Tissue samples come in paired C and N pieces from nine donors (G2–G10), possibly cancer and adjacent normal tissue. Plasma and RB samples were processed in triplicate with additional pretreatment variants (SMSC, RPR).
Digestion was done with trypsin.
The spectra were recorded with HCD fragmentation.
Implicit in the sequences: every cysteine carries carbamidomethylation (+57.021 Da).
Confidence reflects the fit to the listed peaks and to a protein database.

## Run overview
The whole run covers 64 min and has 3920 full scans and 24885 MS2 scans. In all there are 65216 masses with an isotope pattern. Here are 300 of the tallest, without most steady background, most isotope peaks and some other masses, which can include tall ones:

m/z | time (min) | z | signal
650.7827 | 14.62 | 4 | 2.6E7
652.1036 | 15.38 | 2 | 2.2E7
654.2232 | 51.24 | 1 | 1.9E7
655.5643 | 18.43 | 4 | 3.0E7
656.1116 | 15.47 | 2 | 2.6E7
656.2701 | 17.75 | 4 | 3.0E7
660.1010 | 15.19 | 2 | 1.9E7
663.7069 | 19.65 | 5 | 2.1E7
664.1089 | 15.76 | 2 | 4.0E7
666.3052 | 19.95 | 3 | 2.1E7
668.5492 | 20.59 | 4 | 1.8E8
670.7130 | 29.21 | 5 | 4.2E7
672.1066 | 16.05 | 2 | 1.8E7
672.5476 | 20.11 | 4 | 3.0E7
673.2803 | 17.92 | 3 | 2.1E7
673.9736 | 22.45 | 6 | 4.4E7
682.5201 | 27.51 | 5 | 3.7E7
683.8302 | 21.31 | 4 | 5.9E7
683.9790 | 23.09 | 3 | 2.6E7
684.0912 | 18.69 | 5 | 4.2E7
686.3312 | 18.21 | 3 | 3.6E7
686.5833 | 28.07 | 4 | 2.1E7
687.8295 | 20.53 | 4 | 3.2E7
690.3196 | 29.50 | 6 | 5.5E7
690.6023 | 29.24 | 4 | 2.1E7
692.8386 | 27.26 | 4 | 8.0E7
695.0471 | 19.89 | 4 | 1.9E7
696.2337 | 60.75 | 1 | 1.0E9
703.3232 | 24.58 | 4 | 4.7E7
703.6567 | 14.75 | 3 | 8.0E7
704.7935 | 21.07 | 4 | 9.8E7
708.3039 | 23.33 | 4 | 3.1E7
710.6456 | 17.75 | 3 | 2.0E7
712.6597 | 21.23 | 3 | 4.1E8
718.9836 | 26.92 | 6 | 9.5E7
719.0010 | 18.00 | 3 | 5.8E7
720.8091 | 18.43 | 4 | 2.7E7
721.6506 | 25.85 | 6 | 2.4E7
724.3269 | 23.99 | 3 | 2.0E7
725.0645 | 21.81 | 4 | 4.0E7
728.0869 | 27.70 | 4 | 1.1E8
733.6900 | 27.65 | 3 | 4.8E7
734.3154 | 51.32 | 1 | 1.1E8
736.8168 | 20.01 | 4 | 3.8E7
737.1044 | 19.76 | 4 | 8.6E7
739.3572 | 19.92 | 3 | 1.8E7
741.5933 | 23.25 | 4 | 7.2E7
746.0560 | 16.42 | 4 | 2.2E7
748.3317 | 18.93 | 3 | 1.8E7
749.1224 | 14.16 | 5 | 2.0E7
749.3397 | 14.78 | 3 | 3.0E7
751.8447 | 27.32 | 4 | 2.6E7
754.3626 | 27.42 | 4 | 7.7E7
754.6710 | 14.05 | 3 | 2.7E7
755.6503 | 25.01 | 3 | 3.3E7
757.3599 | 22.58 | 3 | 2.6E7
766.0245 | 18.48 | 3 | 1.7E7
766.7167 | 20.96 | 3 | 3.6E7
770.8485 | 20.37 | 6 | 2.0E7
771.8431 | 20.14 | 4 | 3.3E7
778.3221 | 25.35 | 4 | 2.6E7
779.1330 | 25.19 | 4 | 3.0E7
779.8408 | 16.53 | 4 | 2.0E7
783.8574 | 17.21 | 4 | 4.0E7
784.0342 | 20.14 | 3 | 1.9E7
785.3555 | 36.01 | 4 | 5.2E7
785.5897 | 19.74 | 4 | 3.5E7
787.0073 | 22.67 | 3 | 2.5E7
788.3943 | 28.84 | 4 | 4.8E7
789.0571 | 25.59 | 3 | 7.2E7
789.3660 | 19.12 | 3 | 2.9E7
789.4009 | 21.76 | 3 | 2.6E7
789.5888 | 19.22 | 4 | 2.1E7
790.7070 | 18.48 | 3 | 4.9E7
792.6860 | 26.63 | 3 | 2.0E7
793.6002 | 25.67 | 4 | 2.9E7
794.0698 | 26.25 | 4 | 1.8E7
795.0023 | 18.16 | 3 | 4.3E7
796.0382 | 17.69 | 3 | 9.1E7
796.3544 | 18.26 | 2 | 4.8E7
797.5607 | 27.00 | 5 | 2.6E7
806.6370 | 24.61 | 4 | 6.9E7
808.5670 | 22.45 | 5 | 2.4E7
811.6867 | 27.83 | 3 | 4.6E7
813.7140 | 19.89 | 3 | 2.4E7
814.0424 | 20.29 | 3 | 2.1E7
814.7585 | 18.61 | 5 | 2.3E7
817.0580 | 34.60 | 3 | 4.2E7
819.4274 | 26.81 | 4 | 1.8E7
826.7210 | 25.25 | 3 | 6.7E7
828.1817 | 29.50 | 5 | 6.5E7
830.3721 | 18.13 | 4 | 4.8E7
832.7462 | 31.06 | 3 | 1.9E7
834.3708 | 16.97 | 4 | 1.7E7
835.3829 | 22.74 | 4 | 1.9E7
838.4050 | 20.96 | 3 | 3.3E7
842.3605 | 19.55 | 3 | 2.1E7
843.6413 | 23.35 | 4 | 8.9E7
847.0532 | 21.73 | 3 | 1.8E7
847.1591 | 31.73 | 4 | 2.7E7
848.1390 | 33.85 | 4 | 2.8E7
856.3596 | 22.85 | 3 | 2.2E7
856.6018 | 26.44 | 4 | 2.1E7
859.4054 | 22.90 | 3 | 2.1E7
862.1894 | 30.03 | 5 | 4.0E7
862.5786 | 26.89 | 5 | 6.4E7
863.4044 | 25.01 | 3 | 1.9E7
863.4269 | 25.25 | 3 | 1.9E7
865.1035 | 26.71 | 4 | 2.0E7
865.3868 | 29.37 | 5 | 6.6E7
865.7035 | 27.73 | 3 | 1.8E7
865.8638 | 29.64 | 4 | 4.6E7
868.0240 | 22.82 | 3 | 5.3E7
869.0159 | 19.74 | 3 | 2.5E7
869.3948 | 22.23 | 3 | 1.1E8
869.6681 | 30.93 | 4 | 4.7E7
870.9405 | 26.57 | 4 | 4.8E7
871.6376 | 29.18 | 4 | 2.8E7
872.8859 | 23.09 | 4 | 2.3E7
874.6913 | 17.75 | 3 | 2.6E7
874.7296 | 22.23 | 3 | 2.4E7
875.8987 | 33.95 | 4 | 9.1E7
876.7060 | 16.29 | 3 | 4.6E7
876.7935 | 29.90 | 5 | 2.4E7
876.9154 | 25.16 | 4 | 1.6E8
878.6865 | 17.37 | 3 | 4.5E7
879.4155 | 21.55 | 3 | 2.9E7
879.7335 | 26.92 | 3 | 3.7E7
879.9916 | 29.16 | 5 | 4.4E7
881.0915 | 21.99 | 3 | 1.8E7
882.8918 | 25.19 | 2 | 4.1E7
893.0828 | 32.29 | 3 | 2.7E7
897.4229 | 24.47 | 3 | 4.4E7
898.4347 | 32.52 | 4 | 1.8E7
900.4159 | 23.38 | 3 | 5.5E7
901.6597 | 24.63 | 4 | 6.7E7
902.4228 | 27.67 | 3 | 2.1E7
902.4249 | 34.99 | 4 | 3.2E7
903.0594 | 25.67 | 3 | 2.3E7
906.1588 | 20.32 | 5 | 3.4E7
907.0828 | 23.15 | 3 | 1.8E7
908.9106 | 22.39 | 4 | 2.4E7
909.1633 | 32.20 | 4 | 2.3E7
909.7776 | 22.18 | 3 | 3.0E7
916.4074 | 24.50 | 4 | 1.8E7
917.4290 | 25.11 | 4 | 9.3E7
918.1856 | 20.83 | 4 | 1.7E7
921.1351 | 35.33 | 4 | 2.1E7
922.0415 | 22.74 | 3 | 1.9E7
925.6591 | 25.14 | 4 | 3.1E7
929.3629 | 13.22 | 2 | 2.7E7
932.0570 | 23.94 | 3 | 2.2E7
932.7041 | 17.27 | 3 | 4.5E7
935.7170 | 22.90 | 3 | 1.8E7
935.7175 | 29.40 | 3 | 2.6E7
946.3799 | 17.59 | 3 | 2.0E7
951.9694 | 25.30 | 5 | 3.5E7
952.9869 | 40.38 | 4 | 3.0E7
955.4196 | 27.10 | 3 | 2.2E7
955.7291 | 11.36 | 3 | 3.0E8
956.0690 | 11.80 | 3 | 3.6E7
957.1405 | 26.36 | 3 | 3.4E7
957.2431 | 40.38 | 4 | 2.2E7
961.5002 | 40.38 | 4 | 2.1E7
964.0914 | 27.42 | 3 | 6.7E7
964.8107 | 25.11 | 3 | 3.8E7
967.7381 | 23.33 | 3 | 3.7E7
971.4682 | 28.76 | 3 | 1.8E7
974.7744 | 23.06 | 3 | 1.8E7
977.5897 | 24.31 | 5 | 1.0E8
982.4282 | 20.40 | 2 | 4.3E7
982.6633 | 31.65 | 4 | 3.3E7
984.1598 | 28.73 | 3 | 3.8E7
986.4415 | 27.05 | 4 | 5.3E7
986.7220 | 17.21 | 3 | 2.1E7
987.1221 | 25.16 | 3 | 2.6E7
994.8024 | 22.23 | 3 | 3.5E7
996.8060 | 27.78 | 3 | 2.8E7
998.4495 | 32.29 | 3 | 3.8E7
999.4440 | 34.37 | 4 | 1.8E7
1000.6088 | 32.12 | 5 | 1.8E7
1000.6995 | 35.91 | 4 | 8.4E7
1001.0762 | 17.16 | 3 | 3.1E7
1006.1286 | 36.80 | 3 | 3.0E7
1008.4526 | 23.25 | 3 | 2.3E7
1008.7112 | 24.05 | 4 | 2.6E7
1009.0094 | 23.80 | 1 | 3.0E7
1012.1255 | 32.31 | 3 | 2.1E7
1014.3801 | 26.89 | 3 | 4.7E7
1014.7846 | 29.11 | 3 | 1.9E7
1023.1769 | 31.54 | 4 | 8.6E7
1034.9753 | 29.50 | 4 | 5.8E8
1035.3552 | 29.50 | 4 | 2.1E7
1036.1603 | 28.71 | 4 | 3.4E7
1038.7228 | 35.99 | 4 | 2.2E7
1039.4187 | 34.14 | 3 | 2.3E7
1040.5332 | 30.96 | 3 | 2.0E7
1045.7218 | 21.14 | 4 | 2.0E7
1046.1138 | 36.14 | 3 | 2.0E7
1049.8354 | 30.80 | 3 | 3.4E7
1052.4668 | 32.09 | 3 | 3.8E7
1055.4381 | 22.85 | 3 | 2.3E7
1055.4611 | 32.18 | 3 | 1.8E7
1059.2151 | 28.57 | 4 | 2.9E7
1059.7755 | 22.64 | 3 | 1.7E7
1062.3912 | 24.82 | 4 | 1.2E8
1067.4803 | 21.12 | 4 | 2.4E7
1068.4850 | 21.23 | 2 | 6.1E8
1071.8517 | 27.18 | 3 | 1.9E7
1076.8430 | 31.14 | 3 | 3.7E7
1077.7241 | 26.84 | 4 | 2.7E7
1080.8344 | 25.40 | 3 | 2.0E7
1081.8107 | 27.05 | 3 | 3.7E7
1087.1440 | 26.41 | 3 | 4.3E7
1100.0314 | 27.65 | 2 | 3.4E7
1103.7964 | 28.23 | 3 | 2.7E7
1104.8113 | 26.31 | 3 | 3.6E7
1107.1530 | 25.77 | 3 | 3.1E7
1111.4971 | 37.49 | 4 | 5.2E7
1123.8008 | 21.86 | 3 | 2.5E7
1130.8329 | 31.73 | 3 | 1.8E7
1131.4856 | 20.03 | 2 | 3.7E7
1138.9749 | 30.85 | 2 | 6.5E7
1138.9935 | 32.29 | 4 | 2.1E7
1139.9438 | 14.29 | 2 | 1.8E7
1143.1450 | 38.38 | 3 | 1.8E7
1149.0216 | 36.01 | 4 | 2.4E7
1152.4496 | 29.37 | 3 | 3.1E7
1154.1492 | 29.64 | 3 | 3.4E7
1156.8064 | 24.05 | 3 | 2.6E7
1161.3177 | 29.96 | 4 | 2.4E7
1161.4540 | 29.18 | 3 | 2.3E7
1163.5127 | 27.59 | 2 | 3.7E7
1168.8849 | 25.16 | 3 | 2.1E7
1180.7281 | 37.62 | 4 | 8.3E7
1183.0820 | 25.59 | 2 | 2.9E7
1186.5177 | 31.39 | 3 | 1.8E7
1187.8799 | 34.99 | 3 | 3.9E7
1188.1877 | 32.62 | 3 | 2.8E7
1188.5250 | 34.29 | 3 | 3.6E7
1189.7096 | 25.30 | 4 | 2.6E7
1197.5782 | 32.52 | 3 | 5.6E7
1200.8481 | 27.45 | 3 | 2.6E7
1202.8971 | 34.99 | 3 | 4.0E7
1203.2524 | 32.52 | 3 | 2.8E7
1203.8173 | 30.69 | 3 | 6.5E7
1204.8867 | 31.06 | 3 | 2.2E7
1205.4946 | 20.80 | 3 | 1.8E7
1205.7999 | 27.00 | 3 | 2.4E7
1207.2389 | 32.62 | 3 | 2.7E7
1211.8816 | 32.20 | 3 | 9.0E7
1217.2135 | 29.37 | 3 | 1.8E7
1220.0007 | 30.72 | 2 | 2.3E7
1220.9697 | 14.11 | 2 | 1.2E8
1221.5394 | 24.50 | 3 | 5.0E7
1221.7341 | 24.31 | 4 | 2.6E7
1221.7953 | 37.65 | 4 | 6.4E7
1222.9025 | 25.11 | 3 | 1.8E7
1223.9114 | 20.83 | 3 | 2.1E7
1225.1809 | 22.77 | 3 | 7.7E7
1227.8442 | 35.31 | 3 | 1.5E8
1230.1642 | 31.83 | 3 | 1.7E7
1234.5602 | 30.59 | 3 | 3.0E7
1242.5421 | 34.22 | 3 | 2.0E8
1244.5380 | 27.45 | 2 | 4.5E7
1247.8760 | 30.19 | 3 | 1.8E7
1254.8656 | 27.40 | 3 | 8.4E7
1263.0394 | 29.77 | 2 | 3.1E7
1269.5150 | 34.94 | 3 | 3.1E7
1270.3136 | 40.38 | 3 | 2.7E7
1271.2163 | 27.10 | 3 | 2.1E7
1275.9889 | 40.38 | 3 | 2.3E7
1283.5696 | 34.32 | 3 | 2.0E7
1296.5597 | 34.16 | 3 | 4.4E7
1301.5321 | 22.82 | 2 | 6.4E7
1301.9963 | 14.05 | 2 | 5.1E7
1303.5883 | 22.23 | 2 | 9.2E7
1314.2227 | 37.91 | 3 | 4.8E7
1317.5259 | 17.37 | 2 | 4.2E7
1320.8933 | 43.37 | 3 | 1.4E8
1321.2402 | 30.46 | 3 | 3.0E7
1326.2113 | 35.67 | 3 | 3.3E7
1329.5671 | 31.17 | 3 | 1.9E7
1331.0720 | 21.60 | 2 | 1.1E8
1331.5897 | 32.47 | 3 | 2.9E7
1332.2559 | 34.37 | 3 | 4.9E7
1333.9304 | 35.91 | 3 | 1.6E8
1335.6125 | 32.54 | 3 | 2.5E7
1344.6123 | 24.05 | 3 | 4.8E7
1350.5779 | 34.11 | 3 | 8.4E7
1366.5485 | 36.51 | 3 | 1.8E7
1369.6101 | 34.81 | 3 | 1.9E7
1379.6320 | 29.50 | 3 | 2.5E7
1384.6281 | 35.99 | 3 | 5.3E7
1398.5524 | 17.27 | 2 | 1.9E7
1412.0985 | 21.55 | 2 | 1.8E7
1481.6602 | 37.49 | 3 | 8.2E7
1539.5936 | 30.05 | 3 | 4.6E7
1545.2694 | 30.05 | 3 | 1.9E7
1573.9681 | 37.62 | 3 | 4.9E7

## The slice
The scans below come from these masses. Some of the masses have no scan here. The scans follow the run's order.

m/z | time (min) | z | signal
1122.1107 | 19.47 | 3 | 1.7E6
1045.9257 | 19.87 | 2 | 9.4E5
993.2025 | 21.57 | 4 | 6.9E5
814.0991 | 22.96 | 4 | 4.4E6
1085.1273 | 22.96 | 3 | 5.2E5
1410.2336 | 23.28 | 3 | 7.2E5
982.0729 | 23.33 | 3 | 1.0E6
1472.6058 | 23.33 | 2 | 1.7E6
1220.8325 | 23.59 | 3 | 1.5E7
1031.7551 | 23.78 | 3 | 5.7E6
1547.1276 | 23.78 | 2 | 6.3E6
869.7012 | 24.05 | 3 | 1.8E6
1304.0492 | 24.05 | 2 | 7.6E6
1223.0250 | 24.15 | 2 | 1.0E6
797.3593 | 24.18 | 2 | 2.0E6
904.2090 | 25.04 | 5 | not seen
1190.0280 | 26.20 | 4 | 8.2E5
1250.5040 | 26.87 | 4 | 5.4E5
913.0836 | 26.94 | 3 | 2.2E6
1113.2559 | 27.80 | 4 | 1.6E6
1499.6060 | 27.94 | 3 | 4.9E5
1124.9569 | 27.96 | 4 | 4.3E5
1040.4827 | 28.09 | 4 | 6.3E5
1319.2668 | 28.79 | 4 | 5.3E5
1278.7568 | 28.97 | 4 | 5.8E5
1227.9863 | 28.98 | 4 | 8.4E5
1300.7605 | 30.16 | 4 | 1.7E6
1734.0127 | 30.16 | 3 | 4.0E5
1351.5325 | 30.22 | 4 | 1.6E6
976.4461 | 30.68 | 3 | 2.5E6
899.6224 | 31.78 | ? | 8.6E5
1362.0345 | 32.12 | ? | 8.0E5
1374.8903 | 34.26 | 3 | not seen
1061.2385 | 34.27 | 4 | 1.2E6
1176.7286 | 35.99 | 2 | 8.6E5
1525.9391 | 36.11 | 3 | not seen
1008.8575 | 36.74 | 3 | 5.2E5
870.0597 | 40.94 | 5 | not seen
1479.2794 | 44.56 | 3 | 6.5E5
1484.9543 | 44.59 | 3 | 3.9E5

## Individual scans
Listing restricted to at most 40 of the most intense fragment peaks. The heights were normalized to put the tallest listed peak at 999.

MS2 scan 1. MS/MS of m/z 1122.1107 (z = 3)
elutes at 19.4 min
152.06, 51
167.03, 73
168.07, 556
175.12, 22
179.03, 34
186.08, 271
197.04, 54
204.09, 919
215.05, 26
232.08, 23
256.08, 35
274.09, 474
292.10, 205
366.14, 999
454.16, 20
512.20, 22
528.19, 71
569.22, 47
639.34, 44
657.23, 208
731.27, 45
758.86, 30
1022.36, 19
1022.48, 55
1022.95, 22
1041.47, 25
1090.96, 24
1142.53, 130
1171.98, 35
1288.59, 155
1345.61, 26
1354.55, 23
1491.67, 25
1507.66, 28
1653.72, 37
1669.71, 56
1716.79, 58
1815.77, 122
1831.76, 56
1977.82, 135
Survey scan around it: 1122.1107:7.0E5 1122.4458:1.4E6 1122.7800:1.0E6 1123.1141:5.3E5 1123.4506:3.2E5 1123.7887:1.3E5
Peptide call: AN(+2424.87)DTSYIR
Confidence: 90%
Annotation:
366.14,oxonium HexHexNAc
204.09,oxonium HexNAc
168.07,oxonium HexNAc-2H2O
274.09,oxonium NeuAc-H2O
186.08,oxonium HexNAc-H2O
657.23,oxonium HexHexNAcNeuAc
292.10,oxonium NeuAc
1288.59,Y1+Fuc
1142.53,Y1
528.19,oxonium Hex2HexNAc
1831.76,Y5
1669.71,Y4
639.34,y5
1507.66,Y3
1345.61,Y2
1491.67,Y2+Fuc
175.12,y1
512.20,oxonium HexHexNAcFuc

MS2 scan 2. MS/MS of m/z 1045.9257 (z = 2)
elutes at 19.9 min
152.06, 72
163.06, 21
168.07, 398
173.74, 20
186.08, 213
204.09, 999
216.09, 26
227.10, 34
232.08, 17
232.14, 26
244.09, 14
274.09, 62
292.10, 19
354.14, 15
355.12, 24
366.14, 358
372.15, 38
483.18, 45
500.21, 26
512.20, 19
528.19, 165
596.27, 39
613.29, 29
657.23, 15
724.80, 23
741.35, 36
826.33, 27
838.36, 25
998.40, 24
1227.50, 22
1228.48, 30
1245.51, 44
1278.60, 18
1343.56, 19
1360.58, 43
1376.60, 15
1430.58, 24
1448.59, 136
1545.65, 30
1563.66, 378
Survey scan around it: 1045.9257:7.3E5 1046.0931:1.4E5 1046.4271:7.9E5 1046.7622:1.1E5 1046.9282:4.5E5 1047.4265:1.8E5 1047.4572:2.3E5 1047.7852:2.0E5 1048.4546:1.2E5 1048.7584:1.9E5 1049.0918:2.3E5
Peptide call: none found

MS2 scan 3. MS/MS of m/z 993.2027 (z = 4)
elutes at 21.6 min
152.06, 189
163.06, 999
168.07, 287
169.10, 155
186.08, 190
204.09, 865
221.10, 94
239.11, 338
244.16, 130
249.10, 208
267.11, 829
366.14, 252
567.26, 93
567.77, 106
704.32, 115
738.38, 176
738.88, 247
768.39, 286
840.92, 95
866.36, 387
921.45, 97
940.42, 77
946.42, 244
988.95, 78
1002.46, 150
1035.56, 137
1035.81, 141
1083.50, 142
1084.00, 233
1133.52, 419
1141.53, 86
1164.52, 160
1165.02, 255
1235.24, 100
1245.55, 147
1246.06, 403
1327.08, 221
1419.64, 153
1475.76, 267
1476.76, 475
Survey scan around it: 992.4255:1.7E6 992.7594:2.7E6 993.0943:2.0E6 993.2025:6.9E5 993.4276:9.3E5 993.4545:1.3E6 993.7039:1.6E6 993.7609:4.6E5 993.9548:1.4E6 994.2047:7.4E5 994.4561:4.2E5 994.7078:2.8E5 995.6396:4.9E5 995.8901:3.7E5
Peptide call: HEPVQPSAHHSAEPAEAGKAETSEGSGSAPAVPEASAS(+79.97)PK
Confidence: 45%
Other possibilities: HEPVQPSAHHSAEPAEAGKAETSEGSGSAPAVPEAS(+79.97)ASPK [10%]; other [45%]
Too few site-determining ions to place the modification firmly.
Annotation (top candidate):
267.11,b2
1133.52,y11
866.36,y8
239.11,a2
768.39,y8-H3PO4
946.42,b29^3
249.10,b2-H2O
1002.46,b31^3
244.16,y2
704.32,b13^2
567.77,y11^2 iso1
1235.24,y38^3
567.26,y11^2
988.95,parent-NH3^4

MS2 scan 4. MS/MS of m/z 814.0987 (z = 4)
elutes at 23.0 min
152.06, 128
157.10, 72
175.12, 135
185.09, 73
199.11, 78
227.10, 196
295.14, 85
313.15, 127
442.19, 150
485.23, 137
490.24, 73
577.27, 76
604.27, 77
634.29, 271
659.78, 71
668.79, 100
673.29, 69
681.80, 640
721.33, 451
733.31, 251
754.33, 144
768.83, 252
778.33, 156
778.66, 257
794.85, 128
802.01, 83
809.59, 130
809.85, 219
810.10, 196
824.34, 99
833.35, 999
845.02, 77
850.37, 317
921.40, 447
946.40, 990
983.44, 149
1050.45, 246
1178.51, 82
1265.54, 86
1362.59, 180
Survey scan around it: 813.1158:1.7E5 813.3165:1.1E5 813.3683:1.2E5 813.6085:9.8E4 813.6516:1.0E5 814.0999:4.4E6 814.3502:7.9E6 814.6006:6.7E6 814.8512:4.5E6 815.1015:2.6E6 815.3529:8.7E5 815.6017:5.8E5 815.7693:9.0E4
Peptide call: RCPAPGDTQHSEEAEPEPSQEAESGSWER
Confidence: 99%
Annotation:
833.35,b15^2
946.40,b17^2
681.80,y12^2
721.33,y6
921.40,y8
850.37,y7
634.29,y5
778.66,b21^3 iso1
768.83,b14^2
733.31,b13^2
1050.45,y9
809.85,parent-NH3^4
810.10,parent-NH3^4 iso1
227.10,internal EP
1362.59,y12
778.33,b21^3
442.19,internal EPSQ
983.44,b9
754.33,b7
485.23,b4
175.12,y1
809.59,parent-H2O^4
794.85,y14^2
313.15,internal PSQ
668.79,b12^2
824.34,b15-H2O^2
1265.54,y11
295.14,internal PSQ-H2O
802.01,b22^3
1178.51,y10
199.11,internal EP-CO
604.27,b11^2
845.02,b23^3
577.27,y4
185.09,internal PS
490.24,y3
157.10,internal PS-CO
659.78,b12-H2O^2
673.29,y12-NH3^2

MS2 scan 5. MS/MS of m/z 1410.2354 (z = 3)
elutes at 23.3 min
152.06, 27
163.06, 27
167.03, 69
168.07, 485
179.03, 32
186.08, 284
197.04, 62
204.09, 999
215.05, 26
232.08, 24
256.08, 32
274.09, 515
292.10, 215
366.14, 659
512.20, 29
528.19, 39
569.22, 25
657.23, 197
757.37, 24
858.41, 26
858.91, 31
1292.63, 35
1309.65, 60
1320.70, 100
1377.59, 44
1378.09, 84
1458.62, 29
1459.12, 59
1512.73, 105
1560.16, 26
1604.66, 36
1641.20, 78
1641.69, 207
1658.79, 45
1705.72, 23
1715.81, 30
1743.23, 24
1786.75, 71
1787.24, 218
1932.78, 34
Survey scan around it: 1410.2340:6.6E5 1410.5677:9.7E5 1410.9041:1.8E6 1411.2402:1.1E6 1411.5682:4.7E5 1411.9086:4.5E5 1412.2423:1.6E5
Peptide call: no reliable match

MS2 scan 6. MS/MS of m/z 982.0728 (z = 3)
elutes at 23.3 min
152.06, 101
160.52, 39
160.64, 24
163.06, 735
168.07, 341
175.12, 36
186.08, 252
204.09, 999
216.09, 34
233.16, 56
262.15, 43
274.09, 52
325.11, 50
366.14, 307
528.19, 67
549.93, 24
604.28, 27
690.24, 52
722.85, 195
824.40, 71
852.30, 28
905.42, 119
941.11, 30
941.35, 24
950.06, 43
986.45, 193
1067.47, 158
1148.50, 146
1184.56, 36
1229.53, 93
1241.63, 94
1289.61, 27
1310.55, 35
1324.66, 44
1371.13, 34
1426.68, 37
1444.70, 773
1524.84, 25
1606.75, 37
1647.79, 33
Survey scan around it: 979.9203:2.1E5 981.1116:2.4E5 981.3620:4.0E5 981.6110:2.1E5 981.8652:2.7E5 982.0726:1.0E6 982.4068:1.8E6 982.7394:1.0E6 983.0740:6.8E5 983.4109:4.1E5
Peptide call: FINYN(+1702.58)QTVSR
Confidence: 90%
Annotation:
204.09,oxonium HexNAc
1444.70,Y1
168.07,oxonium HexNAc-2H2O
366.14,oxonium HexHexNAc
186.08,oxonium HexNAc-H2O
722.85,Y1^2
986.45,Y4^2
1067.47,Y5^2
905.42,Y3^2
1241.63,Y0
824.40,Y2^2
528.19,oxonium Hex2HexNAc
233.16,a2
262.15,y2
175.12,y1
1647.79,Y2
549.93,Y2^3

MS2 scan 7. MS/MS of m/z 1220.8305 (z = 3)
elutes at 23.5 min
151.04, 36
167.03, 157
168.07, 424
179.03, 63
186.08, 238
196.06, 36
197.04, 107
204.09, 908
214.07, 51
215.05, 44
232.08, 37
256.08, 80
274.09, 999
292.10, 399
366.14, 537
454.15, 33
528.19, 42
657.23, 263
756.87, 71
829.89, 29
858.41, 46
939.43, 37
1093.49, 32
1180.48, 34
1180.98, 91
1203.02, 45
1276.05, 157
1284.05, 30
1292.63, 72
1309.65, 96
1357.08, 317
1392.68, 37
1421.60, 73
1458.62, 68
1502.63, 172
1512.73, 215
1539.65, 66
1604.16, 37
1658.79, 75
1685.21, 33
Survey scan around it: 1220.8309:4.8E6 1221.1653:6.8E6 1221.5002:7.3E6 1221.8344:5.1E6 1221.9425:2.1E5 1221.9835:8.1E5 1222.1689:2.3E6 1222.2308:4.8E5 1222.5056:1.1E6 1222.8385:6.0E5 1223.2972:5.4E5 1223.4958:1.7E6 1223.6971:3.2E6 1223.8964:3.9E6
Peptide call: unknown

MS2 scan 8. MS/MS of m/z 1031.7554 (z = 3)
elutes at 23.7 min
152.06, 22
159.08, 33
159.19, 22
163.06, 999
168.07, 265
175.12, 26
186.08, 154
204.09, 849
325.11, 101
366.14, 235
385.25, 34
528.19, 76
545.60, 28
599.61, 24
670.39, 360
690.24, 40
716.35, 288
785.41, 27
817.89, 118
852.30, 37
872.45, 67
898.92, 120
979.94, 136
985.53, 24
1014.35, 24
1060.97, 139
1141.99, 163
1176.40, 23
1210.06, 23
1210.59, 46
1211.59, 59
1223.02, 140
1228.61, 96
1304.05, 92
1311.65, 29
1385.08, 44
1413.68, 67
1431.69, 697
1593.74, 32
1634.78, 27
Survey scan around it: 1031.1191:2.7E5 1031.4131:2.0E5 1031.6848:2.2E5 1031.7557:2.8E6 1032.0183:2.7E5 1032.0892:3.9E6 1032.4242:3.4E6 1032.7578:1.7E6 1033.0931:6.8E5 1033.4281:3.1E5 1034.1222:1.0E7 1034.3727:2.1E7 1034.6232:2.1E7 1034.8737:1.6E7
Peptide call: EN(+1864.63)ISDPTSPLR
Confidence: 90%
Annotation:
204.09,oxonium HexNAc
1431.69,Y1
670.39,y6
716.35,Y1^2
168.07,oxonium HexNAc-2H2O
366.14,oxonium HexHexNAc
186.08,oxonium HexNAc-H2O
1060.97,Y5^2
979.94,Y4^2
898.92,Y3^2
817.89,Y2^2
1228.61,Y0
528.19,oxonium Hex2HexNAc
872.45,y8
385.25,y3
545.60,Y2^3
1634.78,Y2
785.41,y7
175.12,y1
599.61,Y3^3
985.53,y9

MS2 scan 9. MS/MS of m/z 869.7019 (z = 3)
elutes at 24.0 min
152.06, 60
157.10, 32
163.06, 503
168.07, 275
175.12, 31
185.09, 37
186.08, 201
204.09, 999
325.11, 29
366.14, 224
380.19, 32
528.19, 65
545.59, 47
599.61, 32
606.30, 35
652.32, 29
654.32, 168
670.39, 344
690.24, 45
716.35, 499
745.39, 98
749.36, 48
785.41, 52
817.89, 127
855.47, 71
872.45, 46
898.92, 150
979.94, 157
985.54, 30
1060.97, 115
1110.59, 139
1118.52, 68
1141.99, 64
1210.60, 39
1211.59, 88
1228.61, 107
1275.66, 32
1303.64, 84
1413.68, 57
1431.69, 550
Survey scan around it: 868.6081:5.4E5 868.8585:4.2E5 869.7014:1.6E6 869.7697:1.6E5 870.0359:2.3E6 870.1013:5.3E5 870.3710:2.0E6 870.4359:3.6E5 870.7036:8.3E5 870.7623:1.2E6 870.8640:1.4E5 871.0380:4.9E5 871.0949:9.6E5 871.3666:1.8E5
Peptide call: EN(+1378.48)ISDPTSPLR
Confidence: 90%
Annotation:
204.09,oxonium HexNAc
1431.69,Y1
716.35,Y1^2
670.39,y6
168.07,oxonium HexNAc-2H2O
366.14,oxonium HexHexNAc
186.08,oxonium HexNAc-H2O
979.94,Y4^2
898.92,Y3^2
817.89,Y2^2
1060.97,Y5^2
1228.61,Y0
528.19,oxonium Hex2HexNAc
785.41,y7
545.59,Y2^3
872.45,y8
185.09,internal SP
599.61,Y3^3
157.10,internal SP-CO
175.12,y1
985.54,y9

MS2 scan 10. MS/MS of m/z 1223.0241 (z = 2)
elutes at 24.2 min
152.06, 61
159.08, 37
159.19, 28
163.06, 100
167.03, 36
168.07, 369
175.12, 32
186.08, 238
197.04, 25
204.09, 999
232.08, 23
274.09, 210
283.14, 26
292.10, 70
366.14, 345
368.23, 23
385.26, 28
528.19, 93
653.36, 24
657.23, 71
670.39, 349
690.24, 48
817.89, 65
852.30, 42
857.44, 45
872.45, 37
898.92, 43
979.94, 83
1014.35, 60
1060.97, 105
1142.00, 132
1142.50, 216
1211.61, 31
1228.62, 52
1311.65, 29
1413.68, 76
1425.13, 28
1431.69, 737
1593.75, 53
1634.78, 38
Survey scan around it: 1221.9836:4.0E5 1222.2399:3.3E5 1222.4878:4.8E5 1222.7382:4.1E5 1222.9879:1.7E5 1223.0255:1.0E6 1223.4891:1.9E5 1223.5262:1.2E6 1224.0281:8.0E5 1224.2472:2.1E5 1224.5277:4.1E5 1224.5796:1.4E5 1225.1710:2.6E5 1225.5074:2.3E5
Peptide call: ENISDPTSPLR carrying about 1216 Da of N-glycan of unsettled composition
Confidence: 90%
Annotation:
204.09,oxonium HexNAc
1431.69,Y1
168.07,oxonium HexNAc-2H2O
670.39,y6
366.14,oxonium HexHexNAc
186.08,oxonium HexNAc-H2O
1060.97,Y5^2
528.19,oxonium Hex2HexNAc
979.94,Y4^2
817.89,Y2^2
1228.62,Y0
898.92,Y3^2
1634.78,Y2
872.45,y8
175.12,y1
385.26,y3
653.36,y6-NH3
368.23,y3-NH3

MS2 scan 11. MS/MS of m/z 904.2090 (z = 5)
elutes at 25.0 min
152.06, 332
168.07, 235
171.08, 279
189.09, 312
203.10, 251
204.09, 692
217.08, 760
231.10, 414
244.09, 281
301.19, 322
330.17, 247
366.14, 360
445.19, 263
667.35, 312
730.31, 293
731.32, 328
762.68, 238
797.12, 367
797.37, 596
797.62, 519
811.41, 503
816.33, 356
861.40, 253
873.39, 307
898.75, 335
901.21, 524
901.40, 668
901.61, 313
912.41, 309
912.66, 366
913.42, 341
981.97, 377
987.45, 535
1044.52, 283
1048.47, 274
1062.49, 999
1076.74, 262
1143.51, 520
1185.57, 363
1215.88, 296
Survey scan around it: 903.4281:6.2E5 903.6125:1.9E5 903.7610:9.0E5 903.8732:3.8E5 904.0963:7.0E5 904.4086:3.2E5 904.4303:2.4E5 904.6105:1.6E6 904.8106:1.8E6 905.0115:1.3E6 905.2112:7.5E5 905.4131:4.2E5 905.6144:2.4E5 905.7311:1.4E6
Peptide call: none found

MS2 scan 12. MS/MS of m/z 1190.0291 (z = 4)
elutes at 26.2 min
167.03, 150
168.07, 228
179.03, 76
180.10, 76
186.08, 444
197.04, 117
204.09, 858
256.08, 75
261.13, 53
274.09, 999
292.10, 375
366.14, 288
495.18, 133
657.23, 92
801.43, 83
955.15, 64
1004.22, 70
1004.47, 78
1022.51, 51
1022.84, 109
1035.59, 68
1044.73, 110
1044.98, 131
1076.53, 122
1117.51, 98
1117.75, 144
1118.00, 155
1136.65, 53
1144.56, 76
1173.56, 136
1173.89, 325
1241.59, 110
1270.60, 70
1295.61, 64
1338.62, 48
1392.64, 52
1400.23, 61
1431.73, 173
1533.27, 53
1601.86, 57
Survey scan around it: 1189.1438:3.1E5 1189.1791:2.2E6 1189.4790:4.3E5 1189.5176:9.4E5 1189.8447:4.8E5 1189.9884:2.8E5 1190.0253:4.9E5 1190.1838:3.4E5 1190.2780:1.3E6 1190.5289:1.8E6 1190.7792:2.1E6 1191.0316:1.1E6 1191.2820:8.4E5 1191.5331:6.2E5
Peptide call: unassigned

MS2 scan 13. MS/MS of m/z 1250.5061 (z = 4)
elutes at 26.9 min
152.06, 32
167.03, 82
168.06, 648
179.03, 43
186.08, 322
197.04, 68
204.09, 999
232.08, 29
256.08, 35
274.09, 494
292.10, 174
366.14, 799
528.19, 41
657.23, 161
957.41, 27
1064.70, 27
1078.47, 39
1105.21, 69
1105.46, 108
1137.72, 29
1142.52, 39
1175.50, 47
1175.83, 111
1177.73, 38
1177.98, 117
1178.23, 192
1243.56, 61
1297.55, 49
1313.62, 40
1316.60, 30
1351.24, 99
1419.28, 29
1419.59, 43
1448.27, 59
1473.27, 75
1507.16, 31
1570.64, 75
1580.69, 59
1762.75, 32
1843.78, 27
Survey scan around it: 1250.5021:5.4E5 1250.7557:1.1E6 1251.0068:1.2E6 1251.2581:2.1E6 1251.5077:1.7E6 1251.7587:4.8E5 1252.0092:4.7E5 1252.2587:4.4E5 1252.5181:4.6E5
Peptide call: unknown

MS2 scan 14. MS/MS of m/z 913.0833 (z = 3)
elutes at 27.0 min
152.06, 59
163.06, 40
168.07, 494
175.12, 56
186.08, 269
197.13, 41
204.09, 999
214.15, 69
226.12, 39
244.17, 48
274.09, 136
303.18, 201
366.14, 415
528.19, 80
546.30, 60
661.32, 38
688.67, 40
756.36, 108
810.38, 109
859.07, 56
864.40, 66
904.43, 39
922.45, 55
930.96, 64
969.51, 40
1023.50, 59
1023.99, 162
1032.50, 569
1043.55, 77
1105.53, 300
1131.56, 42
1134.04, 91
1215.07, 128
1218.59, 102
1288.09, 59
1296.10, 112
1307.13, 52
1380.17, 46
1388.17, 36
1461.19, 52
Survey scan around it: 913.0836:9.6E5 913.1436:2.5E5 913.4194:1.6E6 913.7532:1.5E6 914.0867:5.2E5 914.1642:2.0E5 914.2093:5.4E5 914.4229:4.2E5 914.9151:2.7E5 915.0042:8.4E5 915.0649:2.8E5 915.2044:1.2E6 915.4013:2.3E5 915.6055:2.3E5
Peptide call: QINSSISGNLWDKDQR, glycosylated (about 876 Da of glycan, composition uncertain)
Confidence: 90%
Annotation:
204.09,oxonium HexNAc
1032.50,Y1^2
168.07,oxonium HexNAc-2H2O
366.14,oxonium HexHexNAc
1105.53,Y1+Fuc^2
186.08,oxonium HexNAc-H2O
303.18,y2
1215.07,Y3^2
1296.10,Y4^2
810.38,y14^2
756.36,Y2^3
1218.59,y10
1134.04,Y2^2
528.19,oxonium Hex2HexNAc
214.15,a2
864.40,Y4^3
930.96,Y0^2
546.30,y4
175.12,y1
1131.56,y9
688.67,Y1^3
661.32,y5

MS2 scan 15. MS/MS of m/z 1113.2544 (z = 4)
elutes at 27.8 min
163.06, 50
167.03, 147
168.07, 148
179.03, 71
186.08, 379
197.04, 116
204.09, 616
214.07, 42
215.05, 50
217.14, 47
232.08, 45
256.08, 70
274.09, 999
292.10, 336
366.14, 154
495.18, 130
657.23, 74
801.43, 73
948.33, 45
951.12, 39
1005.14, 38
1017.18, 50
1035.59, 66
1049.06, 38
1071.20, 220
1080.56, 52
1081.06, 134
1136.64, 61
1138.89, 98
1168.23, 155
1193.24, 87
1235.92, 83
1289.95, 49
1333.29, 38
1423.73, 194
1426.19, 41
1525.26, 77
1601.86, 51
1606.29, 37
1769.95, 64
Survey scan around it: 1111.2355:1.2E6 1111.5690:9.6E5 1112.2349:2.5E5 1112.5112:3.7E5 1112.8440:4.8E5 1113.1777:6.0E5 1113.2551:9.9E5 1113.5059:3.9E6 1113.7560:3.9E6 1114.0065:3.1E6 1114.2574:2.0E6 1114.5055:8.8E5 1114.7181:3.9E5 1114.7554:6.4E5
Peptide call: none found

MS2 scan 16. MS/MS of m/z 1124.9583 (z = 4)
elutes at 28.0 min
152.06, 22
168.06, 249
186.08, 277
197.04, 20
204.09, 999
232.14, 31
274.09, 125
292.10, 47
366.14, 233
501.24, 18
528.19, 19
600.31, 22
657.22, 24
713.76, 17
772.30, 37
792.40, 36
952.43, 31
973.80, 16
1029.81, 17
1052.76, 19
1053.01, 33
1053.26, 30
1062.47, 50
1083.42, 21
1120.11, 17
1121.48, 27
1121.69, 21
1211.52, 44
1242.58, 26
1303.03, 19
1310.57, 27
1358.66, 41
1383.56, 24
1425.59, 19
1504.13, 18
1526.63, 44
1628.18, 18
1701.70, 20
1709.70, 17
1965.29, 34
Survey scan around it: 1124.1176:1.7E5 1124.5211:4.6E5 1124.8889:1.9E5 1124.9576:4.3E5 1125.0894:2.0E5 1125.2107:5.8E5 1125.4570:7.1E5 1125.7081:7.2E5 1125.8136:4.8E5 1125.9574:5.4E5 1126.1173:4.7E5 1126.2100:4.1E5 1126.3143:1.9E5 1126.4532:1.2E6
Peptide call: no confident match

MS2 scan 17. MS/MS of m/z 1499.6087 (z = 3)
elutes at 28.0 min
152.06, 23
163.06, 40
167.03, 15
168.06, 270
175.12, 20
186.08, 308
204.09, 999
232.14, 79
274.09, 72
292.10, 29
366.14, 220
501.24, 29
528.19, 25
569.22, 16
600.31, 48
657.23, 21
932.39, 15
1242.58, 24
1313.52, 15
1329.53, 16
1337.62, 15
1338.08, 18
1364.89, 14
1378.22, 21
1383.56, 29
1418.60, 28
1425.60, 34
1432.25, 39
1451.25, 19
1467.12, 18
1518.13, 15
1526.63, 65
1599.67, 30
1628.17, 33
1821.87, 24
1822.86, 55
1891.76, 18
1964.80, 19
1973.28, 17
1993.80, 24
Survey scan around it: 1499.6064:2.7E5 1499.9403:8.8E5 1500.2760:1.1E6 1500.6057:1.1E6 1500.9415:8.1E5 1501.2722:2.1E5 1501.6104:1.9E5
Peptide call: GYYNQSEAGSHTLQSMYGCDVGPDGR plus an N-glycan near 1648 Da; its composition is open
Confidence: 90%
Annotation:
204.09,oxonium HexNAc
186.08,oxonium HexNAc-H2O
168.06,oxonium HexNAc-2H2O
366.14,oxonium HexHexNAc
232.14,y2
1526.63,Y1^2
600.31,y6
1628.17,Y2^2
1599.67,Y1+Fuc^2
501.24,y5
528.19,oxonium Hex2HexNAc
175.12,y1
1329.53,b25-NH3^2
1313.52,y12
932.39,y9

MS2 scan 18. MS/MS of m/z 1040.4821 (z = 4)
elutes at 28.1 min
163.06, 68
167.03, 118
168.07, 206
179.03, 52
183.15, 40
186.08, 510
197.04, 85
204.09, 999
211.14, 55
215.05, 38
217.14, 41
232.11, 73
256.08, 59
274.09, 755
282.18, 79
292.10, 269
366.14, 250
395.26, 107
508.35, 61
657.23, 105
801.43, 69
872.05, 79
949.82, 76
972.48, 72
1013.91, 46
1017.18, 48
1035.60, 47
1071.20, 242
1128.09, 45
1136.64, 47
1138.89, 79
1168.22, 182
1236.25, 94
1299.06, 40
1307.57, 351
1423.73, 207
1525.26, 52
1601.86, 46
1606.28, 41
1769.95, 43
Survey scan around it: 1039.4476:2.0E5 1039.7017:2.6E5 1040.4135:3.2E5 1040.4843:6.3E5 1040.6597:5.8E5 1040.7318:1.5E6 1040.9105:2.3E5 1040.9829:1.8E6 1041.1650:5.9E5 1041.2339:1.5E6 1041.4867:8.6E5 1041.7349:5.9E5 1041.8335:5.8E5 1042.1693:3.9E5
Peptide call: no confident match

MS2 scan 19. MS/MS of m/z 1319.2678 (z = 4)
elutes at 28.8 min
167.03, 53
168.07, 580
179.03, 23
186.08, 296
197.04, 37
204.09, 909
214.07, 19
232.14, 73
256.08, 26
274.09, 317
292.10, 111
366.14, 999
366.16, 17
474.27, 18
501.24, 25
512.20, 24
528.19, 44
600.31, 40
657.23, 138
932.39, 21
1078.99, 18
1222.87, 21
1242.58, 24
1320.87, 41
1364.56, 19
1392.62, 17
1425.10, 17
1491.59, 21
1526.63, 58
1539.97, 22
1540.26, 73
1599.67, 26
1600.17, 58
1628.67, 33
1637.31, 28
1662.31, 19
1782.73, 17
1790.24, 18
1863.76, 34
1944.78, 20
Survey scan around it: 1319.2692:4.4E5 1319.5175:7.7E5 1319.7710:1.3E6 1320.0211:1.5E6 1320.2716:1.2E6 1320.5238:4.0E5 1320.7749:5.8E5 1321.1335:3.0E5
Peptide call: no reliable match

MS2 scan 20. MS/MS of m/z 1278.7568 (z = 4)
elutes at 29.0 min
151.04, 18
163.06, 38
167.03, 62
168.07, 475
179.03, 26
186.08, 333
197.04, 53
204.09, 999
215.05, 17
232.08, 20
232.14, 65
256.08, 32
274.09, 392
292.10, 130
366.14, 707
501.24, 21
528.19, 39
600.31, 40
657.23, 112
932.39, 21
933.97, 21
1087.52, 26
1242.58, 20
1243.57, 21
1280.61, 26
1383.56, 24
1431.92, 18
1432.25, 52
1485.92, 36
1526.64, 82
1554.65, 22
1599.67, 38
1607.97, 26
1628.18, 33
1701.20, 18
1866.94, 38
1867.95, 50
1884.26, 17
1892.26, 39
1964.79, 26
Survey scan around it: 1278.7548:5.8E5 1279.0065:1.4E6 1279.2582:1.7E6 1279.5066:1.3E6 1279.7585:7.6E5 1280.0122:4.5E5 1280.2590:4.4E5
Peptide call: GYYN(+2262.81)QSEAGSHTLQSMYGCDVGPDGR
Confidence: 90%
Annotation:
204.09,oxonium HexNAc
366.14,oxonium HexHexNAc
168.07,oxonium HexNAc-2H2O
274.09,oxonium NeuAc-H2O
186.08,oxonium HexNAc-H2O
292.10,oxonium NeuAc
657.23,oxonium HexHexNAcNeuAc
1526.64,Y1^2
232.14,y2
600.31,y6
528.19,oxonium Hex2HexNAc
1599.67,Y1+Fuc^2
1628.18,Y2^2
501.24,y5
932.39,y9
1701.20,Y2+Fuc^2

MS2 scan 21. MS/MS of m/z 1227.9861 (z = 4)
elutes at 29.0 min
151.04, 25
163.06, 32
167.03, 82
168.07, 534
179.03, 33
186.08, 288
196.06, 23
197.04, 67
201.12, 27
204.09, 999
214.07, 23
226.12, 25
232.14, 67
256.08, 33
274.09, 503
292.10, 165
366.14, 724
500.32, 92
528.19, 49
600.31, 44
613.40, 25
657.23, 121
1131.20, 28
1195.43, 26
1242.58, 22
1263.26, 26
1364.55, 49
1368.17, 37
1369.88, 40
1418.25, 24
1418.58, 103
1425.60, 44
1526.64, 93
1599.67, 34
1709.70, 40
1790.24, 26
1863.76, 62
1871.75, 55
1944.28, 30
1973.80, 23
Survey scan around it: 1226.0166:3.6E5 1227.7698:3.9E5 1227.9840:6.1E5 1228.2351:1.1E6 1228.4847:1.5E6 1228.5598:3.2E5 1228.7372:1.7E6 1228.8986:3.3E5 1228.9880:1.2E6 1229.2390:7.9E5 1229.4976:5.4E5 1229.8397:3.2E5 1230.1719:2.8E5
Peptide call: unknown

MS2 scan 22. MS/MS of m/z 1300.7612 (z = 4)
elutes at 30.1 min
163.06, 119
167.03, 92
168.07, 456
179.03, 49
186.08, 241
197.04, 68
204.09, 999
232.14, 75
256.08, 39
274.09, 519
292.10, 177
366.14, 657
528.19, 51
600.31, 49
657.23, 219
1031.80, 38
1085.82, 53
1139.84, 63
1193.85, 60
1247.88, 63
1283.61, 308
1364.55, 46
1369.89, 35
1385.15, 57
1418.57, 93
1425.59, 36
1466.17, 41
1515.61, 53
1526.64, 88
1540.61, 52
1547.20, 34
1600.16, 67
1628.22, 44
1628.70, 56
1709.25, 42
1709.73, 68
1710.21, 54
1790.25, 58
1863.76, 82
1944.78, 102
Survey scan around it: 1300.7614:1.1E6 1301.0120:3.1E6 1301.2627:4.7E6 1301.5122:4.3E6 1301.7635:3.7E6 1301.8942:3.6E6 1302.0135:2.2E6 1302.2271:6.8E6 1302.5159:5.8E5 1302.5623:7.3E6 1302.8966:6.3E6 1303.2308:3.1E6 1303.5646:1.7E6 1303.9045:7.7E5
Peptide call: no peptide assigned

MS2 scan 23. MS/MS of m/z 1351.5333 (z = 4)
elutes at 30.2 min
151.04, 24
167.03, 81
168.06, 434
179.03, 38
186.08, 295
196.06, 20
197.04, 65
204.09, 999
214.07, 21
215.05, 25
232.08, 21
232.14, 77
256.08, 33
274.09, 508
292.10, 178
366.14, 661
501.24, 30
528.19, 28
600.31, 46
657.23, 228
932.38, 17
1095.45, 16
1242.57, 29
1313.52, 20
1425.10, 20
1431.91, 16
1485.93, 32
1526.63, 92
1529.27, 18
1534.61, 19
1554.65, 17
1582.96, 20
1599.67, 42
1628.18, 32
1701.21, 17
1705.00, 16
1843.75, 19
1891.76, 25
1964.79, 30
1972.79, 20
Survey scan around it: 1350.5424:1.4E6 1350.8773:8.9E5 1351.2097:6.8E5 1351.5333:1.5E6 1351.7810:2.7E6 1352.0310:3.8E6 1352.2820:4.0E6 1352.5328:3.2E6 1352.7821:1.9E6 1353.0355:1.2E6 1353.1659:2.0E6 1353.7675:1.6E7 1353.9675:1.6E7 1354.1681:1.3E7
Peptide call: GYYN(+2553.91)QSEAGSHTLQSMYGCDVGPDGR
Confidence: 90%
Annotation:
204.09,oxonium HexNAc
366.14,oxonium HexHexNAc
274.09,oxonium NeuAc-H2O
168.06,oxonium HexNAc-2H2O
186.08,oxonium HexNAc-H2O
657.23,oxonium HexHexNAcNeuAc
292.10,oxonium NeuAc
1526.63,Y1^2
232.14,y2
600.31,y6
1599.67,Y1+Fuc^2
1628.18,Y2^2
501.24,y5
528.19,oxonium Hex2HexNAc
1313.52,y12
1425.10,Y0^2
932.38,y9
1554.65,y14
1701.21,Y2+Fuc^2
1095.45,y10

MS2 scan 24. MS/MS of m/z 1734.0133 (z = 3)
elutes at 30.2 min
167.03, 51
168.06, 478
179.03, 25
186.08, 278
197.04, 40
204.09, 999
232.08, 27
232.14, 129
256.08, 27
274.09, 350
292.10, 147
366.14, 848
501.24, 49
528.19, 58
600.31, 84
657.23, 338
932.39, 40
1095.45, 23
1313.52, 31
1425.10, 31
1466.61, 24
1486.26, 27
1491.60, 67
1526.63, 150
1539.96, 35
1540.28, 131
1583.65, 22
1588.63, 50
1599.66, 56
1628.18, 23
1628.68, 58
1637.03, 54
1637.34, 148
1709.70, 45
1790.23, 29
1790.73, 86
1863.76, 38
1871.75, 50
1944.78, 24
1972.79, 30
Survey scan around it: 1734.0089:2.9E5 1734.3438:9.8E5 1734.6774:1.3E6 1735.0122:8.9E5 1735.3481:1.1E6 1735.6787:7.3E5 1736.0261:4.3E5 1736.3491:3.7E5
Peptide call: GYYN(+2350.83)QSEAGSHTLQSMYGCDVGPDGR
Confidence: 90%
Annotation:
204.09,oxonium HexNAc
366.14,oxonium HexHexNAc
168.06,oxonium HexNAc-2H2O
274.09,oxonium NeuAc-H2O
657.23,oxonium HexHexNAcNeuAc
186.08,oxonium HexNAc-H2O
1526.63,Y1^2
292.10,oxonium NeuAc
232.14,y2
1790.73,Y4^2 iso1
600.31,y6
528.19,oxonium Hex2HexNAc
1628.68,Y2^2 iso1
1599.66,Y1+Fuc^2
501.24,y5
932.39,y9
1313.52,y12
1425.10,Y0^2
1790.23,Y4^2
1628.18,Y2^2
1095.45,y10

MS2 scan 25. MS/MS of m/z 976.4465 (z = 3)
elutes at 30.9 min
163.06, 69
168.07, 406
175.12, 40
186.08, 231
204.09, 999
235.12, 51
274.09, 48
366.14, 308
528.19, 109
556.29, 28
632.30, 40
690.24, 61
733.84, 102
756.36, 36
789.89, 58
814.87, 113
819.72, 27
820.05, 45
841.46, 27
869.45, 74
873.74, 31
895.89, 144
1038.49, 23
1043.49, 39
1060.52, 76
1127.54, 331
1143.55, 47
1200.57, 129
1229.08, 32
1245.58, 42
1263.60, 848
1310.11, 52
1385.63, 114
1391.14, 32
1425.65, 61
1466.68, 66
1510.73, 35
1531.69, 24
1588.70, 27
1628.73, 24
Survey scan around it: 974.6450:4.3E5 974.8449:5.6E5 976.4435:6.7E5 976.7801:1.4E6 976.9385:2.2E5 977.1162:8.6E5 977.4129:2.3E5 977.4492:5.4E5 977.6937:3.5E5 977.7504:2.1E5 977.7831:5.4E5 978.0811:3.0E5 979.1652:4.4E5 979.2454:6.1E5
Peptide call: none found

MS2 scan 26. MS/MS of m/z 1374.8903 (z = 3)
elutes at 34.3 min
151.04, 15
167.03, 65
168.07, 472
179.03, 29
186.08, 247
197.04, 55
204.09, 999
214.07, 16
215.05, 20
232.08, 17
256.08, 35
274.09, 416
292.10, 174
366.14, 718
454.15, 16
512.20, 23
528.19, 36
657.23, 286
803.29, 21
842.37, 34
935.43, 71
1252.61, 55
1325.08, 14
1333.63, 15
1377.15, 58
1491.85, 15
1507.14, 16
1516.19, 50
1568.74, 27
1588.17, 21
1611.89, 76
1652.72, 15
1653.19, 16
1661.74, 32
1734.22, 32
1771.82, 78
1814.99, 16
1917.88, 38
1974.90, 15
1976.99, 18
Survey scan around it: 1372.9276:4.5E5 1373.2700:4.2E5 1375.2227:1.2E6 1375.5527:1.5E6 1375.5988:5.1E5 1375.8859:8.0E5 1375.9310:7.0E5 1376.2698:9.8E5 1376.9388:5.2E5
Peptide call: no confident match

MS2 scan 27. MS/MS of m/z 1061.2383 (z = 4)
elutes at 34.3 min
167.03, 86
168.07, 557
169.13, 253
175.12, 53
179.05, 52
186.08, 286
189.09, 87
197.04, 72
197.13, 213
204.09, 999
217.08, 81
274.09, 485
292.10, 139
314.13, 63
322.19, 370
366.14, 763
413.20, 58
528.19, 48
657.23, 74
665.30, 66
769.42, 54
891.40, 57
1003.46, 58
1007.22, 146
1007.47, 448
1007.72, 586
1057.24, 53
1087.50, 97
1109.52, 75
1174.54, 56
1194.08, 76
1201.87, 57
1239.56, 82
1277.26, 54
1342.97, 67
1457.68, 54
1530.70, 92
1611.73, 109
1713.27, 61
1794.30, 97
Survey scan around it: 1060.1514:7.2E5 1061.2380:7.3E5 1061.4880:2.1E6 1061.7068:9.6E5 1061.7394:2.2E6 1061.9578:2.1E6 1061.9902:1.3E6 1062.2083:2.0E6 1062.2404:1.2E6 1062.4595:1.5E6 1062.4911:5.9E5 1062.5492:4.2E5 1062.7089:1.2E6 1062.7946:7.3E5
Peptide call: SEPVINNDNPLESNDEKEGQEATCSRPQIVPEPMDFR
Confidence: 90%
Annotation:
1007.72,y35^4 iso2
1007.47,y35^4 iso1
322.19,y2
1007.22,y35^4
189.09,a2
1239.56,y32^3
217.08,b2
1109.52,y19^2
665.30,y5
314.13,b3
413.20,b4
891.40,y7
1277.26,y33^3
175.12,y1

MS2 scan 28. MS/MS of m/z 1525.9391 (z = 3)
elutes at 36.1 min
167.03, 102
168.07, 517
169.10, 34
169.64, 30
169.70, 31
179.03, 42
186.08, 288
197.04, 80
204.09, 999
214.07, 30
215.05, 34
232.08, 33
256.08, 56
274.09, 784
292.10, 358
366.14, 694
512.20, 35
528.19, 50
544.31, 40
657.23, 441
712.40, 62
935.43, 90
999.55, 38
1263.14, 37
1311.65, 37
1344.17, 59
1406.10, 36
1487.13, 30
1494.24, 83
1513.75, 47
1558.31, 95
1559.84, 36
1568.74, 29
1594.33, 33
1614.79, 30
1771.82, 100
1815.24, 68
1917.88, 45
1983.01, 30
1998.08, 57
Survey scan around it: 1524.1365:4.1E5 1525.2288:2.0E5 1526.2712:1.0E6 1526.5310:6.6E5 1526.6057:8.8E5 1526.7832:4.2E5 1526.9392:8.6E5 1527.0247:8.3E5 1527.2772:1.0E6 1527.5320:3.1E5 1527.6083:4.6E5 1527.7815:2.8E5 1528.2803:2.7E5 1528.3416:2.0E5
Peptide call: unassigned

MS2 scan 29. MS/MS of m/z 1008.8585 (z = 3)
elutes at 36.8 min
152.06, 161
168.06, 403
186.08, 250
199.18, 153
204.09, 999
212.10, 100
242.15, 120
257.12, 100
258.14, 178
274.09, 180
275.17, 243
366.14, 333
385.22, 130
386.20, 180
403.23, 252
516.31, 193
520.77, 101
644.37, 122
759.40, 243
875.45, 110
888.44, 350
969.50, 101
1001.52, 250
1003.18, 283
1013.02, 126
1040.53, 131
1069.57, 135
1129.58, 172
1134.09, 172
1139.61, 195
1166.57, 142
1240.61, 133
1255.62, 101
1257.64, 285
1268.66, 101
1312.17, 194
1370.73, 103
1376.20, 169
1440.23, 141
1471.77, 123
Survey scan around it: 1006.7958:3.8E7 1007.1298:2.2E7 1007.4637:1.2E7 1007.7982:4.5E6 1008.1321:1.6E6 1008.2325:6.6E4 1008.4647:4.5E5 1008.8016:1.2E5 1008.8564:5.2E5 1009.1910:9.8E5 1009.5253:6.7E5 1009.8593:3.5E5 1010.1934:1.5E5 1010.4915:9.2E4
Peptide call: LLQDKNEQAVQSAQTIQQLEDQLQQK
Confidence: 99%
Annotation:
888.44,y7
1257.64,y10
1003.18,parent-NH3^3
403.23,y3
1001.52,y8
275.17,y2
759.40,y6
1139.61,b10
516.31,y4
386.20,y3-NH3
258.14,y2-NH3
1129.58,y9
199.18,a2
1240.61,y10-NH3
1040.53,b9
385.22,y3-H2O
1471.77,y12
644.37,y5
242.15,internal LQ
875.45,b16-H2O^2
1370.73,y11
969.50,b8
520.77,b9^2
257.12,internal QQ

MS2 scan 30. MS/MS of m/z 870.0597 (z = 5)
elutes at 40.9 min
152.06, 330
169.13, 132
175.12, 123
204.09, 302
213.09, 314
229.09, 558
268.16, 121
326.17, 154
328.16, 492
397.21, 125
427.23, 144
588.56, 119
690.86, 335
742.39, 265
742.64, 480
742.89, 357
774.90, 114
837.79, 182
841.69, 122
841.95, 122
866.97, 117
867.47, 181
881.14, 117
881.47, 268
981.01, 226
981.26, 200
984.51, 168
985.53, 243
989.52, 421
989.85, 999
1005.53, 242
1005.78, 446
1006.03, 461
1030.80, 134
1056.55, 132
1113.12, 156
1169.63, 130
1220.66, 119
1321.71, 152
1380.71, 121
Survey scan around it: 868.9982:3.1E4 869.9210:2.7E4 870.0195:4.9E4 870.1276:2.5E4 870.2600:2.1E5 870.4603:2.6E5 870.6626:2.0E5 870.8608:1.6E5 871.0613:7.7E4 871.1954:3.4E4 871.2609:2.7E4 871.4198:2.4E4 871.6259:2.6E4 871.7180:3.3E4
Peptide call: NNVVSVNKEPVAEPDIMATNGVVHVITNVLQPPANRPQER
Confidence: 60%
Other possibilities: other [40%]
Annotation:
989.85,y27^3 iso1
229.09,b2
328.16,b3
989.52,y27^3
690.86,b13^2
881.47,y24^3 iso1
867.47,y15^2 iso1
984.51,b9
326.17,internal EPV
427.23,b4
1169.63,y21^2
397.21,internal EPVA
175.12,y1
268.16,internal PVA
1380.71,b13
881.14,y24^3
866.97,y15^2

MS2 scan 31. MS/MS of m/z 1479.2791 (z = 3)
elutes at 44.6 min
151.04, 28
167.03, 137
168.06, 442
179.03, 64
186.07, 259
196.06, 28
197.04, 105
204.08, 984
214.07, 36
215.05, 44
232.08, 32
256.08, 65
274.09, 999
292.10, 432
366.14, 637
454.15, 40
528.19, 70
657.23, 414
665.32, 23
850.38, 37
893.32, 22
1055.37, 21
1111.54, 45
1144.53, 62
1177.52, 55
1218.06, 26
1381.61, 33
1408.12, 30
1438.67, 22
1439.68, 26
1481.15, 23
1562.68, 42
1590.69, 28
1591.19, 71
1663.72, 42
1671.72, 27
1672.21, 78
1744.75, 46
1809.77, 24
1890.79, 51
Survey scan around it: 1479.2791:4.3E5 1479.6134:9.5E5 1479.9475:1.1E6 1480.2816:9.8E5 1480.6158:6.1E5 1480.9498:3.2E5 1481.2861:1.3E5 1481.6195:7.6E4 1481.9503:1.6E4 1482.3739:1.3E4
Peptide call: unassigned

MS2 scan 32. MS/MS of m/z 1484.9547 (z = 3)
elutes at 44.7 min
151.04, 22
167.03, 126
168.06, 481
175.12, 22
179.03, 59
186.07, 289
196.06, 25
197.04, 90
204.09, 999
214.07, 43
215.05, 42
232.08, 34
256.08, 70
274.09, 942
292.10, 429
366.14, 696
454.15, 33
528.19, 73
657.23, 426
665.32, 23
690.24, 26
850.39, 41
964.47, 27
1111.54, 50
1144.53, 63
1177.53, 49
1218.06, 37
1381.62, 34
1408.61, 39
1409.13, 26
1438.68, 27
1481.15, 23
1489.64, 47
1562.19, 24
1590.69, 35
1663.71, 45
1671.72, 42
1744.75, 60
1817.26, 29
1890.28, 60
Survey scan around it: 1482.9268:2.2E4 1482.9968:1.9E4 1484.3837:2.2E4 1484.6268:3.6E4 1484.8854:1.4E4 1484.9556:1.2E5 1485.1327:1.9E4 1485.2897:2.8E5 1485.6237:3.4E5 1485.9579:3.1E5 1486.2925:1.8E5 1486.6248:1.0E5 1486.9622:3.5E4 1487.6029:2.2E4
Peptide call: no confident match

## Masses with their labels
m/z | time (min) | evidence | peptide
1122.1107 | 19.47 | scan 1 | AN(+2424.87)DTSYIR
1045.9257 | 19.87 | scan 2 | unknown
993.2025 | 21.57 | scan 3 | HEPVQPSAHHSAEPAEAGKAETSEGSGSAPAVPEASAS(+79.97)PK (only a guess)
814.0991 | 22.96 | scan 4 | RCPAPGDTQHSEEAEPEPSQEAESGSWER
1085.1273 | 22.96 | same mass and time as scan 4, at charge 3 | RCPAPGDTQHSEEAEPEPSQEAESGSWER
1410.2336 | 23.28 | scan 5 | unknown
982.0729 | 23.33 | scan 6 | FINYN(+1702.58)QTVSR
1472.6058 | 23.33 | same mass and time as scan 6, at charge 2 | FINYN(+1702.58)QTVSR
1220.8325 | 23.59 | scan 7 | unknown
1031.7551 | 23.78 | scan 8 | EN(+1864.63)ISDPTSPLR
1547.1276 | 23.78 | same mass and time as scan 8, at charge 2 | EN(+1864.63)ISDPTSPLR
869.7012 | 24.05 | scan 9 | EN(+1378.48)ISDPTSPLR
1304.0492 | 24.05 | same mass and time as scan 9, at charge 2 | EN(+1378.48)ISDPTSPLR
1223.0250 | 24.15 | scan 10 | ENISDPTSPLR plus an N-glycan near 1216 Da; its composition is open
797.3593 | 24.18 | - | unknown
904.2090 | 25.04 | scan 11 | unknown
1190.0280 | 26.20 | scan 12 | unknown
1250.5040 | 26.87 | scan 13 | unknown
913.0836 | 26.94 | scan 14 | QINSSISGNLWDKDQR plus an N-glycan near 876 Da; its composition is open
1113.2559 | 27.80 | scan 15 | unknown
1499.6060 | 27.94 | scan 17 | GYYNQSEAGSHTLQSMYGCDVGPDGR with an N-glycan of about 1648 Da, composition not settled
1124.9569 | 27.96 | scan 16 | unknown
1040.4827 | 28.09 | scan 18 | unknown
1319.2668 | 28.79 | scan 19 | unknown
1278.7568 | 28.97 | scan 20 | GYYN(+2262.81)QSEAGSHTLQSMYGCDVGPDGR
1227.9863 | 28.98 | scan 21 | unknown
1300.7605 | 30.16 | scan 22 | unknown
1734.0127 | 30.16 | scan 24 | GYYN(+2350.83)QSEAGSHTLQSMYGCDVGPDGR
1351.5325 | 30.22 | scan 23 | GYYN(+2553.91)QSEAGSHTLQSMYGCDVGPDGR
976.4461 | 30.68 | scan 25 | unknown
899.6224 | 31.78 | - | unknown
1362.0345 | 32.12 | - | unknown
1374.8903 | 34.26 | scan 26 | unknown
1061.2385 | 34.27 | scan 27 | SEPVINNDNPLESNDEKEGQEATCSRPQIVPEPMDFR
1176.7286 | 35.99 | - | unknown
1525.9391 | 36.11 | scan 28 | unknown
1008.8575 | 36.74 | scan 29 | LLQDKNEQAVQSAQTIQQLEDQLQQK
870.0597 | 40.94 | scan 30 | NNVVSVNKEPVAEPDIMATNGVVHVITNVLQPPANRPQER (uncertain)
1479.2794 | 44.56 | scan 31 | unknown
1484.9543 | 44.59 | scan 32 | unknown